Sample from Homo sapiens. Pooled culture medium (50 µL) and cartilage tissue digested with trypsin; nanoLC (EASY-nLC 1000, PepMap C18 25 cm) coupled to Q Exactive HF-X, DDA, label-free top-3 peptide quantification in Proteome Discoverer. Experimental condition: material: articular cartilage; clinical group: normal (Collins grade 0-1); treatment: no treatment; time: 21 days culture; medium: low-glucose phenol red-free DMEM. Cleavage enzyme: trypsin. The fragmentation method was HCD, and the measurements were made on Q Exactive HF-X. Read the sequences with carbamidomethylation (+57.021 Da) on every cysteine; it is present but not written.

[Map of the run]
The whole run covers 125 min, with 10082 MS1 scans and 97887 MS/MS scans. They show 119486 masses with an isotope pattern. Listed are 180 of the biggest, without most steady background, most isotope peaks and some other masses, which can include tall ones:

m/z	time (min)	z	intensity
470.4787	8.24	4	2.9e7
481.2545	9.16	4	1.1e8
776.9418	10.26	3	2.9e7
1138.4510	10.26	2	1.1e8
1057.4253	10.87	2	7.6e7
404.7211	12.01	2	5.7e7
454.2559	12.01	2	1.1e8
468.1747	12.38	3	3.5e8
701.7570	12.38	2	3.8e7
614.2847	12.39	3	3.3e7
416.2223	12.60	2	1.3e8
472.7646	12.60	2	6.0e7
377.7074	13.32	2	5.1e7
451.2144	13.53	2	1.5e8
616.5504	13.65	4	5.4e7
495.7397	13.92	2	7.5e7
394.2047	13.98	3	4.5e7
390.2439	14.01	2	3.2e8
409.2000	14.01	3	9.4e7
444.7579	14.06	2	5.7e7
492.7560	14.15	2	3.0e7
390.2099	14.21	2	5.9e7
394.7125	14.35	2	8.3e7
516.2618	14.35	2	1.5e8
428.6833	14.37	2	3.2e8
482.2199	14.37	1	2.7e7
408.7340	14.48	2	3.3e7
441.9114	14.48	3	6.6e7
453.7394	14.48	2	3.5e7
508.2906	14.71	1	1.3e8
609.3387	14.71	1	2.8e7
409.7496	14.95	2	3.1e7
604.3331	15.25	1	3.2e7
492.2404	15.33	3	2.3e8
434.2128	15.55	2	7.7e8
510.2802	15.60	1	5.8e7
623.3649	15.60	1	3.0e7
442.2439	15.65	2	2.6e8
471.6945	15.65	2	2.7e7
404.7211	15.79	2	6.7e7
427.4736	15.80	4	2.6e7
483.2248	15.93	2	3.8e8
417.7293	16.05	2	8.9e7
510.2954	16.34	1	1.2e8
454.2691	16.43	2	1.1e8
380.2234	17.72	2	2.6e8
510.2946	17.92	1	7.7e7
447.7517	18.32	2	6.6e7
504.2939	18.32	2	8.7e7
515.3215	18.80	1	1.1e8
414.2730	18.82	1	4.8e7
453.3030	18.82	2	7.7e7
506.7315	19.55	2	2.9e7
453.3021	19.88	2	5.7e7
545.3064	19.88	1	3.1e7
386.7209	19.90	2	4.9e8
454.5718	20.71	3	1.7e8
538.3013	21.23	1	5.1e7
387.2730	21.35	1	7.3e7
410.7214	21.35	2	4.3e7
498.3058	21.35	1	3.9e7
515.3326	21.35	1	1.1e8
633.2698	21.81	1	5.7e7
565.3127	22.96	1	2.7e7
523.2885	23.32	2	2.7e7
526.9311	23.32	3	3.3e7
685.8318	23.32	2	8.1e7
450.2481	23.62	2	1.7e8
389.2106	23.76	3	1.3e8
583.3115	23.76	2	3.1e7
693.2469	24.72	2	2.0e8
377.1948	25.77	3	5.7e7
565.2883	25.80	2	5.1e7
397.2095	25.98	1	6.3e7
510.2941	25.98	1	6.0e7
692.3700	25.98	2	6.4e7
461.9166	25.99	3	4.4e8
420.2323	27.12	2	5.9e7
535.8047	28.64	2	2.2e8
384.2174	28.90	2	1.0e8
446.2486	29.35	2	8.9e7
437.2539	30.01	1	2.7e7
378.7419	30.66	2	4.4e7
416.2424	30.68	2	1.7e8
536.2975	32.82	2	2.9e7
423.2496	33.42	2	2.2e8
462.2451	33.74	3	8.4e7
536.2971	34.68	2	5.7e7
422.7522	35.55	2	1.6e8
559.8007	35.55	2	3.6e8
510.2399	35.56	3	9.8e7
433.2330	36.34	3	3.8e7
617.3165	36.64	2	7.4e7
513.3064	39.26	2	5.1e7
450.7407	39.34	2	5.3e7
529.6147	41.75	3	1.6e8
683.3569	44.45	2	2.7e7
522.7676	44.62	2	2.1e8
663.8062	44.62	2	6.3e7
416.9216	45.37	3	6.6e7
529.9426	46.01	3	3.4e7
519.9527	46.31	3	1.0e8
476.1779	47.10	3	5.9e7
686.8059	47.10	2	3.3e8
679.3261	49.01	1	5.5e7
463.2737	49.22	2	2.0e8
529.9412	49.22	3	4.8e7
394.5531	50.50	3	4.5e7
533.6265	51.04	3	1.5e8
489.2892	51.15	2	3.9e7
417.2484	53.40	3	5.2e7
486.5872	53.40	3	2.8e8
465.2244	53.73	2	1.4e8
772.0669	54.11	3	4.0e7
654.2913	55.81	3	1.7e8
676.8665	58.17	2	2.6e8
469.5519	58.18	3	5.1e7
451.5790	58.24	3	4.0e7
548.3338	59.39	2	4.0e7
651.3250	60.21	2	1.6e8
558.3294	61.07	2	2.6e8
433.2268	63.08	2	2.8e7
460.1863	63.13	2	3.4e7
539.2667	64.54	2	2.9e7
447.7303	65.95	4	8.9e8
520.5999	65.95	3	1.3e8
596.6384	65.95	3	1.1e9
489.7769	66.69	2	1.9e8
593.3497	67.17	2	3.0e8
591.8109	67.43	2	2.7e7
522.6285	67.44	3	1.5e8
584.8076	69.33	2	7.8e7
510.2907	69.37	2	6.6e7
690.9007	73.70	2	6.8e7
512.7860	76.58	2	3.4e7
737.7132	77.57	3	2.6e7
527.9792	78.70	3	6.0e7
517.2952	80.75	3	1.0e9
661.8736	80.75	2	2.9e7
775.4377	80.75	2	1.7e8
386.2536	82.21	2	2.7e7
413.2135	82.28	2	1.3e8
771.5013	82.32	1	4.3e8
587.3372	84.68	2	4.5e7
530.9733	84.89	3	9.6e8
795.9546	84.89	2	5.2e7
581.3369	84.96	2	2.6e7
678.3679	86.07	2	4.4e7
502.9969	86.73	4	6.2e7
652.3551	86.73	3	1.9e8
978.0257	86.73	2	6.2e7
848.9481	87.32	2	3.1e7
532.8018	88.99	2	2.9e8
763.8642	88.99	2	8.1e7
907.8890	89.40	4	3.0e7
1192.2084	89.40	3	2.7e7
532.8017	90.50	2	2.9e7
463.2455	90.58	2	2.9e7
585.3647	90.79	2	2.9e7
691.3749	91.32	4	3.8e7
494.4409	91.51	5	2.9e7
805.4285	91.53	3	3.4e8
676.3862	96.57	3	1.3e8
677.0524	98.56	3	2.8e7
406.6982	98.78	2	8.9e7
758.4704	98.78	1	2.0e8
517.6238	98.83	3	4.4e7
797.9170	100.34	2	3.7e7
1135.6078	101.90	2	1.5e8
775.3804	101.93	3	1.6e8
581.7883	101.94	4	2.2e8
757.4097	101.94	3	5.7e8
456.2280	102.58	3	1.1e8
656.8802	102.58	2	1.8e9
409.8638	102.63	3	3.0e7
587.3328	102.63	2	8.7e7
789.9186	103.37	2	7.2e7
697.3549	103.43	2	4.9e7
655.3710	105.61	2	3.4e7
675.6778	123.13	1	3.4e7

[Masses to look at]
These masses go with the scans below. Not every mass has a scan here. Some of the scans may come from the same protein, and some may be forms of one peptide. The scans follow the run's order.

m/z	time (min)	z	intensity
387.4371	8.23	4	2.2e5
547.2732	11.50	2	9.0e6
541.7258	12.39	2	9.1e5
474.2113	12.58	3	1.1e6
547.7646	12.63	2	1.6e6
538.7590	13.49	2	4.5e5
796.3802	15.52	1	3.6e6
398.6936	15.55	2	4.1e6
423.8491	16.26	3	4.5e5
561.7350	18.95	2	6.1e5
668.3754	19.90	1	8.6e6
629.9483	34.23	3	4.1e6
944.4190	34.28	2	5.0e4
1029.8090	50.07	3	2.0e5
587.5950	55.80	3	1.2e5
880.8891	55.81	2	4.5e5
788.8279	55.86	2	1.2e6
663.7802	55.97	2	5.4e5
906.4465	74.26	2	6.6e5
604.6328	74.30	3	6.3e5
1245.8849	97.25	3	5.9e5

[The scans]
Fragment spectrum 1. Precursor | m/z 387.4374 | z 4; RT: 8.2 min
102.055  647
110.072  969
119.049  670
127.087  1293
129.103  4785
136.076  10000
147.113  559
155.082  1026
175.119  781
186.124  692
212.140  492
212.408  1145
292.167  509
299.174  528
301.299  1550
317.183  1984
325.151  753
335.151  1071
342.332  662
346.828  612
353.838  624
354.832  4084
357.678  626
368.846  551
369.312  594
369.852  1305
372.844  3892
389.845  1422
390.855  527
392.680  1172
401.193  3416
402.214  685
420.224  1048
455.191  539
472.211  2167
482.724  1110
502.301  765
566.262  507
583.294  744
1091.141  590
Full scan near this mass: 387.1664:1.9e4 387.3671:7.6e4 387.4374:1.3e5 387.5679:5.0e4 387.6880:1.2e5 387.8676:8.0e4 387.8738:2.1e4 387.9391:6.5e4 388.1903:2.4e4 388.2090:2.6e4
Matched peaks: [(110.072, "imm H"), (136.076, "imm Y"), (175.119, "y1"), (292.167, "b2"), (335.151, "y2"), (357.678, "y5^2+"), (392.680, "y6-NH3^2+"), (401.193, "y6^2+"), (402.214, "b3-H2O"), (420.224, "b3"), (455.191, "internal YQY"), (472.211, "y3"), (482.724, "y7^2+"), (566.262, "b4-NH3"), (583.294, "b4")]
Possible peptides: {"KYQYYSNKHCR": 0.99}
Source protein: Phospholipase A2, membrane associated (PLA2G2A, P14555)

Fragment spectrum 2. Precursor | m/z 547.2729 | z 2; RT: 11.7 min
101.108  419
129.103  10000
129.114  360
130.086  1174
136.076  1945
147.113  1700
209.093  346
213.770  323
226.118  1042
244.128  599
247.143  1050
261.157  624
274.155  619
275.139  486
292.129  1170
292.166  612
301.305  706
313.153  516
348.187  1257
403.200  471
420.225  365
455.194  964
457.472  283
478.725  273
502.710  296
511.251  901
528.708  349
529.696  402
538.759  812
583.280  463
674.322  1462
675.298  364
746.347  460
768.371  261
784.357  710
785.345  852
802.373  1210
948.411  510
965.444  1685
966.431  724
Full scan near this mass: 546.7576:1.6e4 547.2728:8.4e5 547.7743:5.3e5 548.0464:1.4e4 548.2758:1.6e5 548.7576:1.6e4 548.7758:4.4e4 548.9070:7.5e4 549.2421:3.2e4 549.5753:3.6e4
Matched peaks: [(101.108, "a1"), (129.103, "y1-H2O"), (130.086, "y1-NH3"), (136.076, "imm Y"), (147.113, "y1"), (244.128, "y2-NH3"), (261.157, "y2"), (274.155, "b2-H2O"), (275.139, "b2-NH3"), (292.129, "internal YQ"), (292.166, "b2"), (348.187, "y3"), (403.200, "b3-NH3"), (420.225, "b3"), (455.194, "internal YQY"), (511.251, "y4"), (538.759, "precursor-NH3^2+"), (746.347, "b5"), (784.357, "y6-H2O"), (785.345, "y6-NH3"), (802.373, "y6"), (948.411, "y7-NH3"), (965.444, "y7")]
Possible peptides: {"KYQYYSNK": 0.99}
Source protein: Phospholipase A2, membrane associated (PLA2G2A, P14555)

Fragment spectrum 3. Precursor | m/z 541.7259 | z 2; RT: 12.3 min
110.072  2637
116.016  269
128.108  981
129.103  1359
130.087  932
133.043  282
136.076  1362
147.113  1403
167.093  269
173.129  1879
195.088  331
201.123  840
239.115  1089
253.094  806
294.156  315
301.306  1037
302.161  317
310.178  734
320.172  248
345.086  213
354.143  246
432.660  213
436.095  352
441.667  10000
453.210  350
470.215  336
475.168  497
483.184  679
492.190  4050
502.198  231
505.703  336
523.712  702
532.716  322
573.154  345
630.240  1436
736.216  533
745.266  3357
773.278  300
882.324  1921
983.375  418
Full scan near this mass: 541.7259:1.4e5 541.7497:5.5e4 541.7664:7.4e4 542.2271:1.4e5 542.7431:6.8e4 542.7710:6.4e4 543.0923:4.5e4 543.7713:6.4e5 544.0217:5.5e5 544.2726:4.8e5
Matched peaks: [(110.072, "imm H"), (129.103, "y1-H2O"), (130.087, "y1-NH3"), (133.043, "imm C(cam)"), (136.076, "imm Y"), (147.113, "y1"), (173.129, "a2"), (201.123, "b2"), (239.115, "internal TH"), (253.094, "internal HD"), (310.178, "y2"), (320.172, "b3-H2O"), (354.143, "internal THD"), (432.660, "y6-H2O^2+"), (436.095, "internal DCC"), (441.667, "y6^2+"), (453.210, "b4"), (483.184, "y7-H2O^2+"), (492.190, "y7^2+"), (532.716, "precursor-H2O^2+"), (573.154, "internal HDCC"), (630.240, "y4"), (745.266, "y5"), (773.278, "b6"), (882.324, "y6"), (983.375, "y7")]
Possible peptides: {"VTHDCCYK": 0.99}
Source protein: Phospholipase A2, membrane associated (PLA2G2A, P14555)

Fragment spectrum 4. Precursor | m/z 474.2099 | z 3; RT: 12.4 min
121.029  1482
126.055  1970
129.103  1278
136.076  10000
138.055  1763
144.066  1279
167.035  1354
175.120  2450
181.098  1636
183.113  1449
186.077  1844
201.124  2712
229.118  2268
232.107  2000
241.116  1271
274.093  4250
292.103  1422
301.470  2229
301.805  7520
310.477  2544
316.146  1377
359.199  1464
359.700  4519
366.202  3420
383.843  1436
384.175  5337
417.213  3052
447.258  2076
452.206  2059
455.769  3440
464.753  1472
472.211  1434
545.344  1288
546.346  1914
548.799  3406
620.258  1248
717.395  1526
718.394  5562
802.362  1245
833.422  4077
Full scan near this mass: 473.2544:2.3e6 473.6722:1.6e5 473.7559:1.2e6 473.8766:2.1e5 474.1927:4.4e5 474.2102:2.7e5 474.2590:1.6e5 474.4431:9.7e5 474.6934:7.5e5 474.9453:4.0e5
Matched peaks: nothing assigned
Possible peptides: unknown

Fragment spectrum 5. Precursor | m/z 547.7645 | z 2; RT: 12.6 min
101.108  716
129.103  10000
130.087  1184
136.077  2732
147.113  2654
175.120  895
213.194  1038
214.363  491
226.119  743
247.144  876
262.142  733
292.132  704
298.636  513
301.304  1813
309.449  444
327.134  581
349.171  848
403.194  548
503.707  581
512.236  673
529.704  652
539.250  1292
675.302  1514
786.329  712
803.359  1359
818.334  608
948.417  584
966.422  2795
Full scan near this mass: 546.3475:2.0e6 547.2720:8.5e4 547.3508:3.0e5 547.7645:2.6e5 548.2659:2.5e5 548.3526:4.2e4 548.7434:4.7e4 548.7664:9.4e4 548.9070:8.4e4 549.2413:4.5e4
Relative to scan 2, the neutral mass is about 0.98 Da heavier. The peaks in common include scan 2's y1. Shifted by that mass: that scan's y2 to 262.142, y3 to 349.171, y4 to 512.236, y6 to 803.359, y7 to 966.422.
Matched peaks: [(101.108, "a1"), (129.103, "y1-H2O"), (130.087, "y1-NH3"), (136.077, "imm Y"), (147.113, "y1"), (262.142, "y2"), (292.132, "internal YQ"), (327.134, "internal YY"), (349.171, "y3"), (403.194, "b3-NH3"), (512.236, "y4"), (539.250, "precursor-NH3^2+"), (675.302, "y5"), (786.329, "y6-NH3"), (803.359, "y6"), (948.417, "b7"), (966.422, "y7")]
Possible peptides: {"KYQYYSN(deam)K": 0.99}
Source protein: Phospholipase A2, membrane associated (PLA2G2A, P14555)

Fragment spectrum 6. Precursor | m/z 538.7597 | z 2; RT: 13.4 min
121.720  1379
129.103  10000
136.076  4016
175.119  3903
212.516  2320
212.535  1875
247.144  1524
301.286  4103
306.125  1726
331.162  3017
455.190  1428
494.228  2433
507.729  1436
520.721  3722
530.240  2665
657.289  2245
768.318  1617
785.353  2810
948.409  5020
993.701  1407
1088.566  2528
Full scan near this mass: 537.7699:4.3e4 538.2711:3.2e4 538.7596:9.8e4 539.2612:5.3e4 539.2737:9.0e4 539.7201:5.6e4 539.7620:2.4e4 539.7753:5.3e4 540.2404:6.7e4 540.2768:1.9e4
Relative to scan 2, the neutral mass is about 17.03 Da lighter. Moved by the same mass: scan 2's y3 to 331.162, y4 to 494.228, y6 to 785.353, y7 to 948.409.
Matched peaks: [(129.103, "y1-H2O"), (136.076, "imm Y"), (331.162, "y3"), (455.190, "internal YQY"), (494.228, "y4"), (530.240, "precursor-NH3^2+"), (657.289, "y5"), (768.318, "y6-NH3"), (785.353, "y6"), (948.409, "y7")]
Possible peptides: {"KYQYYSN(-nh3)K": 0.70}
Source protein: Phospholipase A2, membrane associated (PLA2G2A, P14555), if the peptide is right

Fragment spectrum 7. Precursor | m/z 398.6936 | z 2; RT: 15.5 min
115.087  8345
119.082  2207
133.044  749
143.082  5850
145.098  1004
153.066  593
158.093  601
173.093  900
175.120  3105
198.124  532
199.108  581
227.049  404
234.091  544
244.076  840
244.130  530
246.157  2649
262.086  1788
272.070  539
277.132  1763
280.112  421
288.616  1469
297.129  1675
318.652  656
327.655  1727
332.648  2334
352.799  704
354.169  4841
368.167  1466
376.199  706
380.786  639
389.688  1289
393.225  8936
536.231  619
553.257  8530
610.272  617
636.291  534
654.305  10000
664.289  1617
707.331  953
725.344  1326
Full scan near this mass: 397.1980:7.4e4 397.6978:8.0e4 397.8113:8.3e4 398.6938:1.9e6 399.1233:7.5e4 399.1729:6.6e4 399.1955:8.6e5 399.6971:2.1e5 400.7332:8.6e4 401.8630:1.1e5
Matched peaks: [(115.087, "a2"), (133.044, "imm C(cam)"), (143.082, "b2"), (145.098, "internal AT-CO"), (158.093, "y1-NH3"), (173.093, "internal AT"), (175.120, "y1"), (234.091, "internal TC-CO"), (244.076, "internal TC-H2O"), (244.130, "b3"), (246.157, "y2"), (262.086, "internal TC"), (277.132, "y4^2+"), (318.652, "y5-H2O^2+"), (327.655, "y5^2+"), (354.169, "y6-H2O^2+"), (376.199, "y3-NH3"), (389.688, "precursor-H2O^2+"), (393.225, "y3"), (536.231, "y4-NH3"), (553.257, "y4"), (636.291, "y5-H2O"), (654.305, "y5"), (707.331, "y6-H2O"), (725.344, "y6")]
Possible peptides: {"AATCFAR": 0.99}
Source protein: Phospholipase A2, membrane associated (PLA2G2A, P14555)

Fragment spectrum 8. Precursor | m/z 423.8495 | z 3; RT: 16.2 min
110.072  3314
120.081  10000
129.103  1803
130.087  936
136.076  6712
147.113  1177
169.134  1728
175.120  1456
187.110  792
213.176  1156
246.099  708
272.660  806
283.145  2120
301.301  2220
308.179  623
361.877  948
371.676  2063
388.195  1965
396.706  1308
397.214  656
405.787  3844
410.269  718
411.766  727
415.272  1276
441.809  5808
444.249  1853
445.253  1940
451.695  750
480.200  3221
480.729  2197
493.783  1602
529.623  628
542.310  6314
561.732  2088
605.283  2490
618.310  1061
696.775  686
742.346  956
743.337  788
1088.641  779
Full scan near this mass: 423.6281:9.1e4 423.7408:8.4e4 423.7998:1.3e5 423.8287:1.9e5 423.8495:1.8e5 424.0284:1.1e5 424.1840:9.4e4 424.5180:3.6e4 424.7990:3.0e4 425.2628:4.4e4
Matched peaks: [(110.072, "imm H"), (120.081, "imm F"), (136.076, "imm Y"), (175.120, "y1"), (283.145, "a2"), (371.676, "y7^2+"), (445.253, "y5"), (451.695, "y8^2+"), (480.200, "y9^2+"), (561.732, "y10^2+"), (605.283, "y6"), (742.346, "y7")]
Possible peptides: {"FYGCHCGVGGR": 0.99}
Source protein: Phospholipase A2, membrane associated (PLA2G2A, P14555)

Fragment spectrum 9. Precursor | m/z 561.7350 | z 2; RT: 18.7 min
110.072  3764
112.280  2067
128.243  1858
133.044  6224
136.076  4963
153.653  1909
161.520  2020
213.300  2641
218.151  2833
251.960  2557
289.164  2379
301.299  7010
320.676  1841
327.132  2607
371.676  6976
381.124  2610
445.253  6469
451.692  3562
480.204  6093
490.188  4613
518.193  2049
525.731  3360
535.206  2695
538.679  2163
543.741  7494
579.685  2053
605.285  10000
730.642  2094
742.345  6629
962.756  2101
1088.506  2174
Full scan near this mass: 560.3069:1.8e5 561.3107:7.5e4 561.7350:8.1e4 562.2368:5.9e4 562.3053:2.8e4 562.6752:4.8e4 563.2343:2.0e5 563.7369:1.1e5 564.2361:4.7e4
Compared with scan 8, the neutral mass is about 147.07 Da lighter. Recurring here: that scan's y5, y6, y7, y7^2+, y8^2+ and y9^2+.
Matched peaks: [(110.072, "imm H"), (133.044, "imm C(cam)"), (136.076, "imm Y"), (289.164, "y3"), (371.676, "y7^2+"), (381.124, "b3"), (445.253, "y5"), (451.692, "y8^2+"), (480.204, "y9^2+"), (605.285, "y6"), (742.345, "y7")]
Possible peptides: {"YGCHCGVGGR": 0.99}
Source protein: Phospholipase A2, membrane associated (PLA2G2A, P14555)

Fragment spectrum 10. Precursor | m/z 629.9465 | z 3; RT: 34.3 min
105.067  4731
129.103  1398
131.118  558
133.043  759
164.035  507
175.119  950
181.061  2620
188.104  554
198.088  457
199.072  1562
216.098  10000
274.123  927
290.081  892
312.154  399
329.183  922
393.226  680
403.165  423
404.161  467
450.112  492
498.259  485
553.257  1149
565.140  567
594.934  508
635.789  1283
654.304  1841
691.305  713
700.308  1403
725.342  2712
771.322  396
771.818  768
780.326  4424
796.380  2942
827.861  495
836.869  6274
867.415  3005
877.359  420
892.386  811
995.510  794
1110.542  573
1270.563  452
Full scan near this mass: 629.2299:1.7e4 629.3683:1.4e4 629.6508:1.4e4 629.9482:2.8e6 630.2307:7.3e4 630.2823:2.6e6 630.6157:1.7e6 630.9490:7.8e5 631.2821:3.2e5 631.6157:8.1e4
Compared with scan 7, this peptide measures about 1091.45 Da heavier. The peaks in common include that scan's y1, y3, y4, y5 and y6.
Matched peaks: [(133.043, "imm C(cam)"), (175.119, "y1"), (188.104, "a2"), (198.088, "b2-H2O"), (199.072, "b2-NH3"), (216.098, "b2"), (274.123, "internal LC"), (290.081, "internal CE"), (312.154, "b3-NH3"), (329.183, "b3"), (393.226, "y3"), (403.165, "internal LCE"), (404.161, "internal CDK"), (450.112, "internal CEC"), (498.259, "y9^2+"), (553.257, "y4"), (565.140, "internal CECD"), (635.789, "y11^2+"), (654.304, "y5"), (691.305, "y12-H2O^2+"), (700.308, "y12^2+"), (725.342, "y6"), (771.322, "y13-H2O^2+"), (771.818, "y13-NH3^2+"), (780.326, "y13^2+"), (796.380, "y7"), (827.861, "y14-H2O^2+"), (836.869, "y14^2+"), (867.415, "y8"), (892.386, "y15-NH3^2+"), (995.510, "y9"), (1110.542, "y10"), (1270.563, "y11")]
Possible peptides: {"SQLCECDKAAATCFAR": 0.99}
Source protein: Phospholipase A2, membrane associated (PLA2G2A, P14555)

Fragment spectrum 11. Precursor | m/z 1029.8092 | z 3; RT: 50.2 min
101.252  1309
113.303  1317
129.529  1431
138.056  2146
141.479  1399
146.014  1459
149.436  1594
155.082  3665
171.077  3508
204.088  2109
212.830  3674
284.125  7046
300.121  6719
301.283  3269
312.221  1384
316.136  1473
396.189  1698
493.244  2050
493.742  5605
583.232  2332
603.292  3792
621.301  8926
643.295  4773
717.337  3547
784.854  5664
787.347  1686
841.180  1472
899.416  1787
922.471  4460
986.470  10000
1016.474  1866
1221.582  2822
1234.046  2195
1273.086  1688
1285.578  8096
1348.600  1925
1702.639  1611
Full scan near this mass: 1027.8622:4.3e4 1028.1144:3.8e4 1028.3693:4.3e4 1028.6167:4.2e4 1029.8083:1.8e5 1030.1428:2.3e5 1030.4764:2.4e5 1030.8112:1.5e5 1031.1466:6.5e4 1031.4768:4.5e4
Matched peaks: [(155.082, "b2"), (171.077, "internal P(ox)G"), (284.125, "internal PGE"), (300.121, "internal GEP(ox)"), (396.189, "internal P(ox)GPQ"), (493.244, "b6"), (493.742, "y10^2+"), (583.232, "internal PGEP(ox)GE"), (603.292, "b8-H2O"), (621.301, "b8"), (643.295, "y13^2+"), (717.337, "y7"), (784.854, "y16^2+"), (922.471, "y10-CH4SO"), (986.470, "y10"), (1016.474, "b12"), (1221.582, "y13-CH4SO"), (1234.046, "y25^2+"), (1285.578, "y13")]
Possible peptides: {"GPP(ox)GPAGAP(ox)GPQGFQGNPGEP(ox)GEP(ox)GVSGPM(ox)GPR": 0.35}
Source protein: Collagen alpha-1(II) chain (COL2A1, P02458), if the peptide is right

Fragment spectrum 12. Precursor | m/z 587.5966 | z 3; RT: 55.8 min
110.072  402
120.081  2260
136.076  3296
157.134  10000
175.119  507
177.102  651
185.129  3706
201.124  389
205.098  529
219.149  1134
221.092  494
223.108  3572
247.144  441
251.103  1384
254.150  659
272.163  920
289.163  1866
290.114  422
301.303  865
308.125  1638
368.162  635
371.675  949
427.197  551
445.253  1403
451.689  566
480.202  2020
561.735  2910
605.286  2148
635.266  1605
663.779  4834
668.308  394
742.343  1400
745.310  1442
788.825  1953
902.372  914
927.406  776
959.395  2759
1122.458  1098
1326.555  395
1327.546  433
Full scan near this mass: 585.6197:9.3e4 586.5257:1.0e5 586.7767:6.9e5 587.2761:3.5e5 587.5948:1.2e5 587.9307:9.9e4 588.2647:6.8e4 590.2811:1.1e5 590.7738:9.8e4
Compared with scan 8, this peptide measures about 491.24 Da heavier. Recurring here: that scan's y1, y5, y6, y7, y7^2+, y8^2+, y9^2+ and y10^2+.
Matched peaks: [(110.072, "imm H"), (120.081, "imm F"), (136.076, "imm Y"), (157.134, "a2"), (175.119, "y1"), (177.102, "internal GF-CO"), (185.129, "b2"), (201.124, "internal LS"), (205.098, "internal GF"), (221.092, "internal YG"), (223.108, "internal SY-CO"), (251.103, "internal SY"), (254.150, "b3-H2O"), (272.163, "b3"), (289.163, "y3"), (290.114, "internal SYG-H2O"), (308.125, "internal SYG"), (368.162, "internal YGF"), (371.675, "y7^2+"), (445.253, "y5"), (451.689, "y8^2+"), (480.202, "y9^2+"), (561.735, "y10^2+"), (605.286, "y6"), (635.266, "y11^2+"), (663.779, "y12^2+"), (742.343, "y7"), (745.310, "y13^2+"), (788.825, "y14^2+"), (902.372, "y8"), (959.395, "y9"), (1122.458, "y10"), (1326.555, "y12")]
Possible peptides: {"ALSYGFYGCHCGVGGR": 0.99}
Source protein: Phospholipase A2, membrane associated (PLA2G2A, P14555)

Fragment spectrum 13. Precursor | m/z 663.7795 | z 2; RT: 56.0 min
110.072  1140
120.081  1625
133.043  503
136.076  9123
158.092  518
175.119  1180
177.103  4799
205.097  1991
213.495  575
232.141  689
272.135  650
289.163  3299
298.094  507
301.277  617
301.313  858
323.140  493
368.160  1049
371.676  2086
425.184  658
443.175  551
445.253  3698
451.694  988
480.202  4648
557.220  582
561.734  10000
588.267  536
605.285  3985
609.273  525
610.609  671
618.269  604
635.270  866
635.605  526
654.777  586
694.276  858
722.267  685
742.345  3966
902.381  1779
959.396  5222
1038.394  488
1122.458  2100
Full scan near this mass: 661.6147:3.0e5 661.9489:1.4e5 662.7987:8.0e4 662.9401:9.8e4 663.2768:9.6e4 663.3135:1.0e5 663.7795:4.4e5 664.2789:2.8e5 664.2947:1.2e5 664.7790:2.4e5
Against scan 8, the neutral mass is about 57.02 Da heavier. Recurring here: scan 8's y1, y5, y6, y7, y7^2+, y8^2+, y9^2+ and y10^2+.
Matched peaks: [(110.072, "imm H"), (120.081, "imm F"), (133.043, "imm C(cam)"), (136.076, "imm Y"), (158.092, "y1-NH3"), (175.119, "y1"), (177.103, "a2"), (205.097, "b2"), (232.141, "y2"), (272.135, "y3-NH3"), (289.163, "y3"), (368.160, "b3"), (371.676, "y7^2+"), (425.184, "b4"), (443.175, "y8-NH3^2+"), (445.253, "y5"), (451.694, "y8^2+"), (480.202, "y9^2+"), (561.734, "y10^2+"), (605.285, "y6"), (635.270, "y11^2+"), (654.777, "precursor-H2O^2+"), (694.276, "a6"), (722.267, "b6"), (742.345, "y7"), (902.381, "y8"), (959.396, "y9"), (1038.394, "b9"), (1122.458, "y10")]
Possible peptides: {"GFYGCHCGVGGR": 0.99}
Source protein: Phospholipase A2, membrane associated (PLA2G2A, P14555)

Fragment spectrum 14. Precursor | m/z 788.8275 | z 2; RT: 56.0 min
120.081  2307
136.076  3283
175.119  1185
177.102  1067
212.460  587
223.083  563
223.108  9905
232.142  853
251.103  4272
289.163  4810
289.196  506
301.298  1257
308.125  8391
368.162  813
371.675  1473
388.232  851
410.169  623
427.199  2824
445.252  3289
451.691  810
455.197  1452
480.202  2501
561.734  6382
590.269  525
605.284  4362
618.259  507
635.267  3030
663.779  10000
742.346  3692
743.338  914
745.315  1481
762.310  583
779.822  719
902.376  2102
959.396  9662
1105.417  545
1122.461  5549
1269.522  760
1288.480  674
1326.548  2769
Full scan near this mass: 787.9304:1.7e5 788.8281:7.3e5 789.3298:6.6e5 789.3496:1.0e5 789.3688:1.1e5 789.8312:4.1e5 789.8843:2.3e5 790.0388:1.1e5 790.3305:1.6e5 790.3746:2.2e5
Against scan 12, the neutral mass is about 184.13 Da lighter. Recurring here: scan 12's y9, y9^2+, y10, y10^2+, y11^2+, y12, y12^2+ and y13^2+.
Matched peaks: [(120.081, "imm F"), (136.076, "imm Y"), (175.119, "y1"), (223.108, "a2"), (232.142, "y2"), (251.103, "b2"), (289.163, "y3"), (308.125, "b3"), (368.162, "internal YGF"), (371.675, "y7^2+"), (388.232, "y4"), (427.199, "a4"), (445.252, "y5"), (451.691, "y8^2+"), (455.197, "b4"), (480.202, "y9^2+"), (561.734, "y10^2+"), (605.284, "y6"), (618.259, "b5"), (635.267, "y11^2+"), (663.779, "y12^2+"), (742.346, "y7"), (745.315, "y13^2+"), (779.822, "precursor-H2O^2+"), (902.376, "y8"), (959.396, "y9"), (1122.461, "y10"), (1269.522, "y11"), (1288.480, "b11"), (1326.548, "y12")]
Possible peptides: {"SYGFYGCHCGVGGR": 0.99}
Source protein: Phospholipase A2, membrane associated (PLA2G2A, P14555)

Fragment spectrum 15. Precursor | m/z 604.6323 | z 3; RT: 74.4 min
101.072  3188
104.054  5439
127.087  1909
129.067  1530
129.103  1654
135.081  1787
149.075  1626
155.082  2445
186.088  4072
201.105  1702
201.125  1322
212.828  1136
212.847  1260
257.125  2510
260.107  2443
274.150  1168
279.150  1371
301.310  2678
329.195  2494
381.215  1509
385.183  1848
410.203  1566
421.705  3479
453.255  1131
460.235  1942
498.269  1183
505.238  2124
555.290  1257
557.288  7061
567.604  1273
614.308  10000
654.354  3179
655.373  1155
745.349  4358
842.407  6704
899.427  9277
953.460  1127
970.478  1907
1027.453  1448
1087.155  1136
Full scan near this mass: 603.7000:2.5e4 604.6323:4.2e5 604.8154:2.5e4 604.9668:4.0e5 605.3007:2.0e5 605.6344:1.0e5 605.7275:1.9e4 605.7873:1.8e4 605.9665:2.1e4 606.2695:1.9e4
Matched peaks: [(101.072, "a2"), (104.054, "imm M"), (127.087, "internal GP-CO"), (129.067, "b2"), (155.082, "internal GP"), (186.088, "b3"), (257.125, "b4"), (260.107, "internal MQ"), (279.150, "y5^2+"), (329.195, "y3"), (385.183, "b5"), (421.705, "y8^2+"), (460.235, "y4"), (498.269, "b6"), (555.290, "b7"), (557.288, "y5"), (614.308, "y6"), (654.354, "b8"), (745.349, "y7"), (842.407, "y8"), (899.427, "y9"), (953.460, "b11-NH3"), (970.478, "b11")]
Possible peptides: {"AGGAQLGVMQGPMGPMGPR": 0.99}
Source protein: Collagen alpha-1(II) chain (COL2A1, P02458)

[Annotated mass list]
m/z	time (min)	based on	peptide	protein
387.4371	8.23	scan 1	KYQYYSNKHCR	PLA2G2A
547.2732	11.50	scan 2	KYQYYSNK	PLA2G2A
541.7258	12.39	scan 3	VTHDCCYK	PLA2G2A
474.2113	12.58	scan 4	unknown	-
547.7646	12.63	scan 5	KYQYYSN(deam)K	PLA2G2A
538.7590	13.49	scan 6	KYQYYSN(-nh3)K (uncertain)	PLA2G2A, if the peptide is right
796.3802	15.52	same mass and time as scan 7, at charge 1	AATCFAR	PLA2G2A
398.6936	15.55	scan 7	AATCFAR	PLA2G2A
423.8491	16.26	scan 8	FYGCHCGVGGR	PLA2G2A
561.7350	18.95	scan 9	YGCHCGVGGR	PLA2G2A
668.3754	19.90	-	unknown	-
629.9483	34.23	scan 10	SQLCECDKAAATCFAR	PLA2G2A
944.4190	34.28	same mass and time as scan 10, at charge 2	SQLCECDKAAATCFAR	PLA2G2A
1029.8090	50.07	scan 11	GPP(ox)GPAGAP(ox)GPQGFQGNPGEP(ox)GEP(ox)GVSGPM(ox)GPR (only a guess)	COL2A1, if the peptide is right
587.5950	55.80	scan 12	ALSYGFYGCHCGVGGR	PLA2G2A
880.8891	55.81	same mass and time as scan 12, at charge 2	ALSYGFYGCHCGVGGR	PLA2G2A
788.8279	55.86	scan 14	SYGFYGCHCGVGGR	PLA2G2A
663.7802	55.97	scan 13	GFYGCHCGVGGR	PLA2G2A
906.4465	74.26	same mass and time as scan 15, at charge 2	AGGAQLGVMQGPMGPMGPR	COL2A1
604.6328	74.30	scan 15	AGGAQLGVMQGPMGPMGPR	COL2A1
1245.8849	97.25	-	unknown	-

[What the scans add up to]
- Scans 1, 2, 3, 5, 7, 8, 9, 10, 12, 13 and 14: 10 peptides of Phospholipase A2, membrane associated (PLA2G2A, P14555). These scans cover residues 38-53, 65-72, 105-120 and 128-138 of its 144 residues. Scan 6 may belong here too.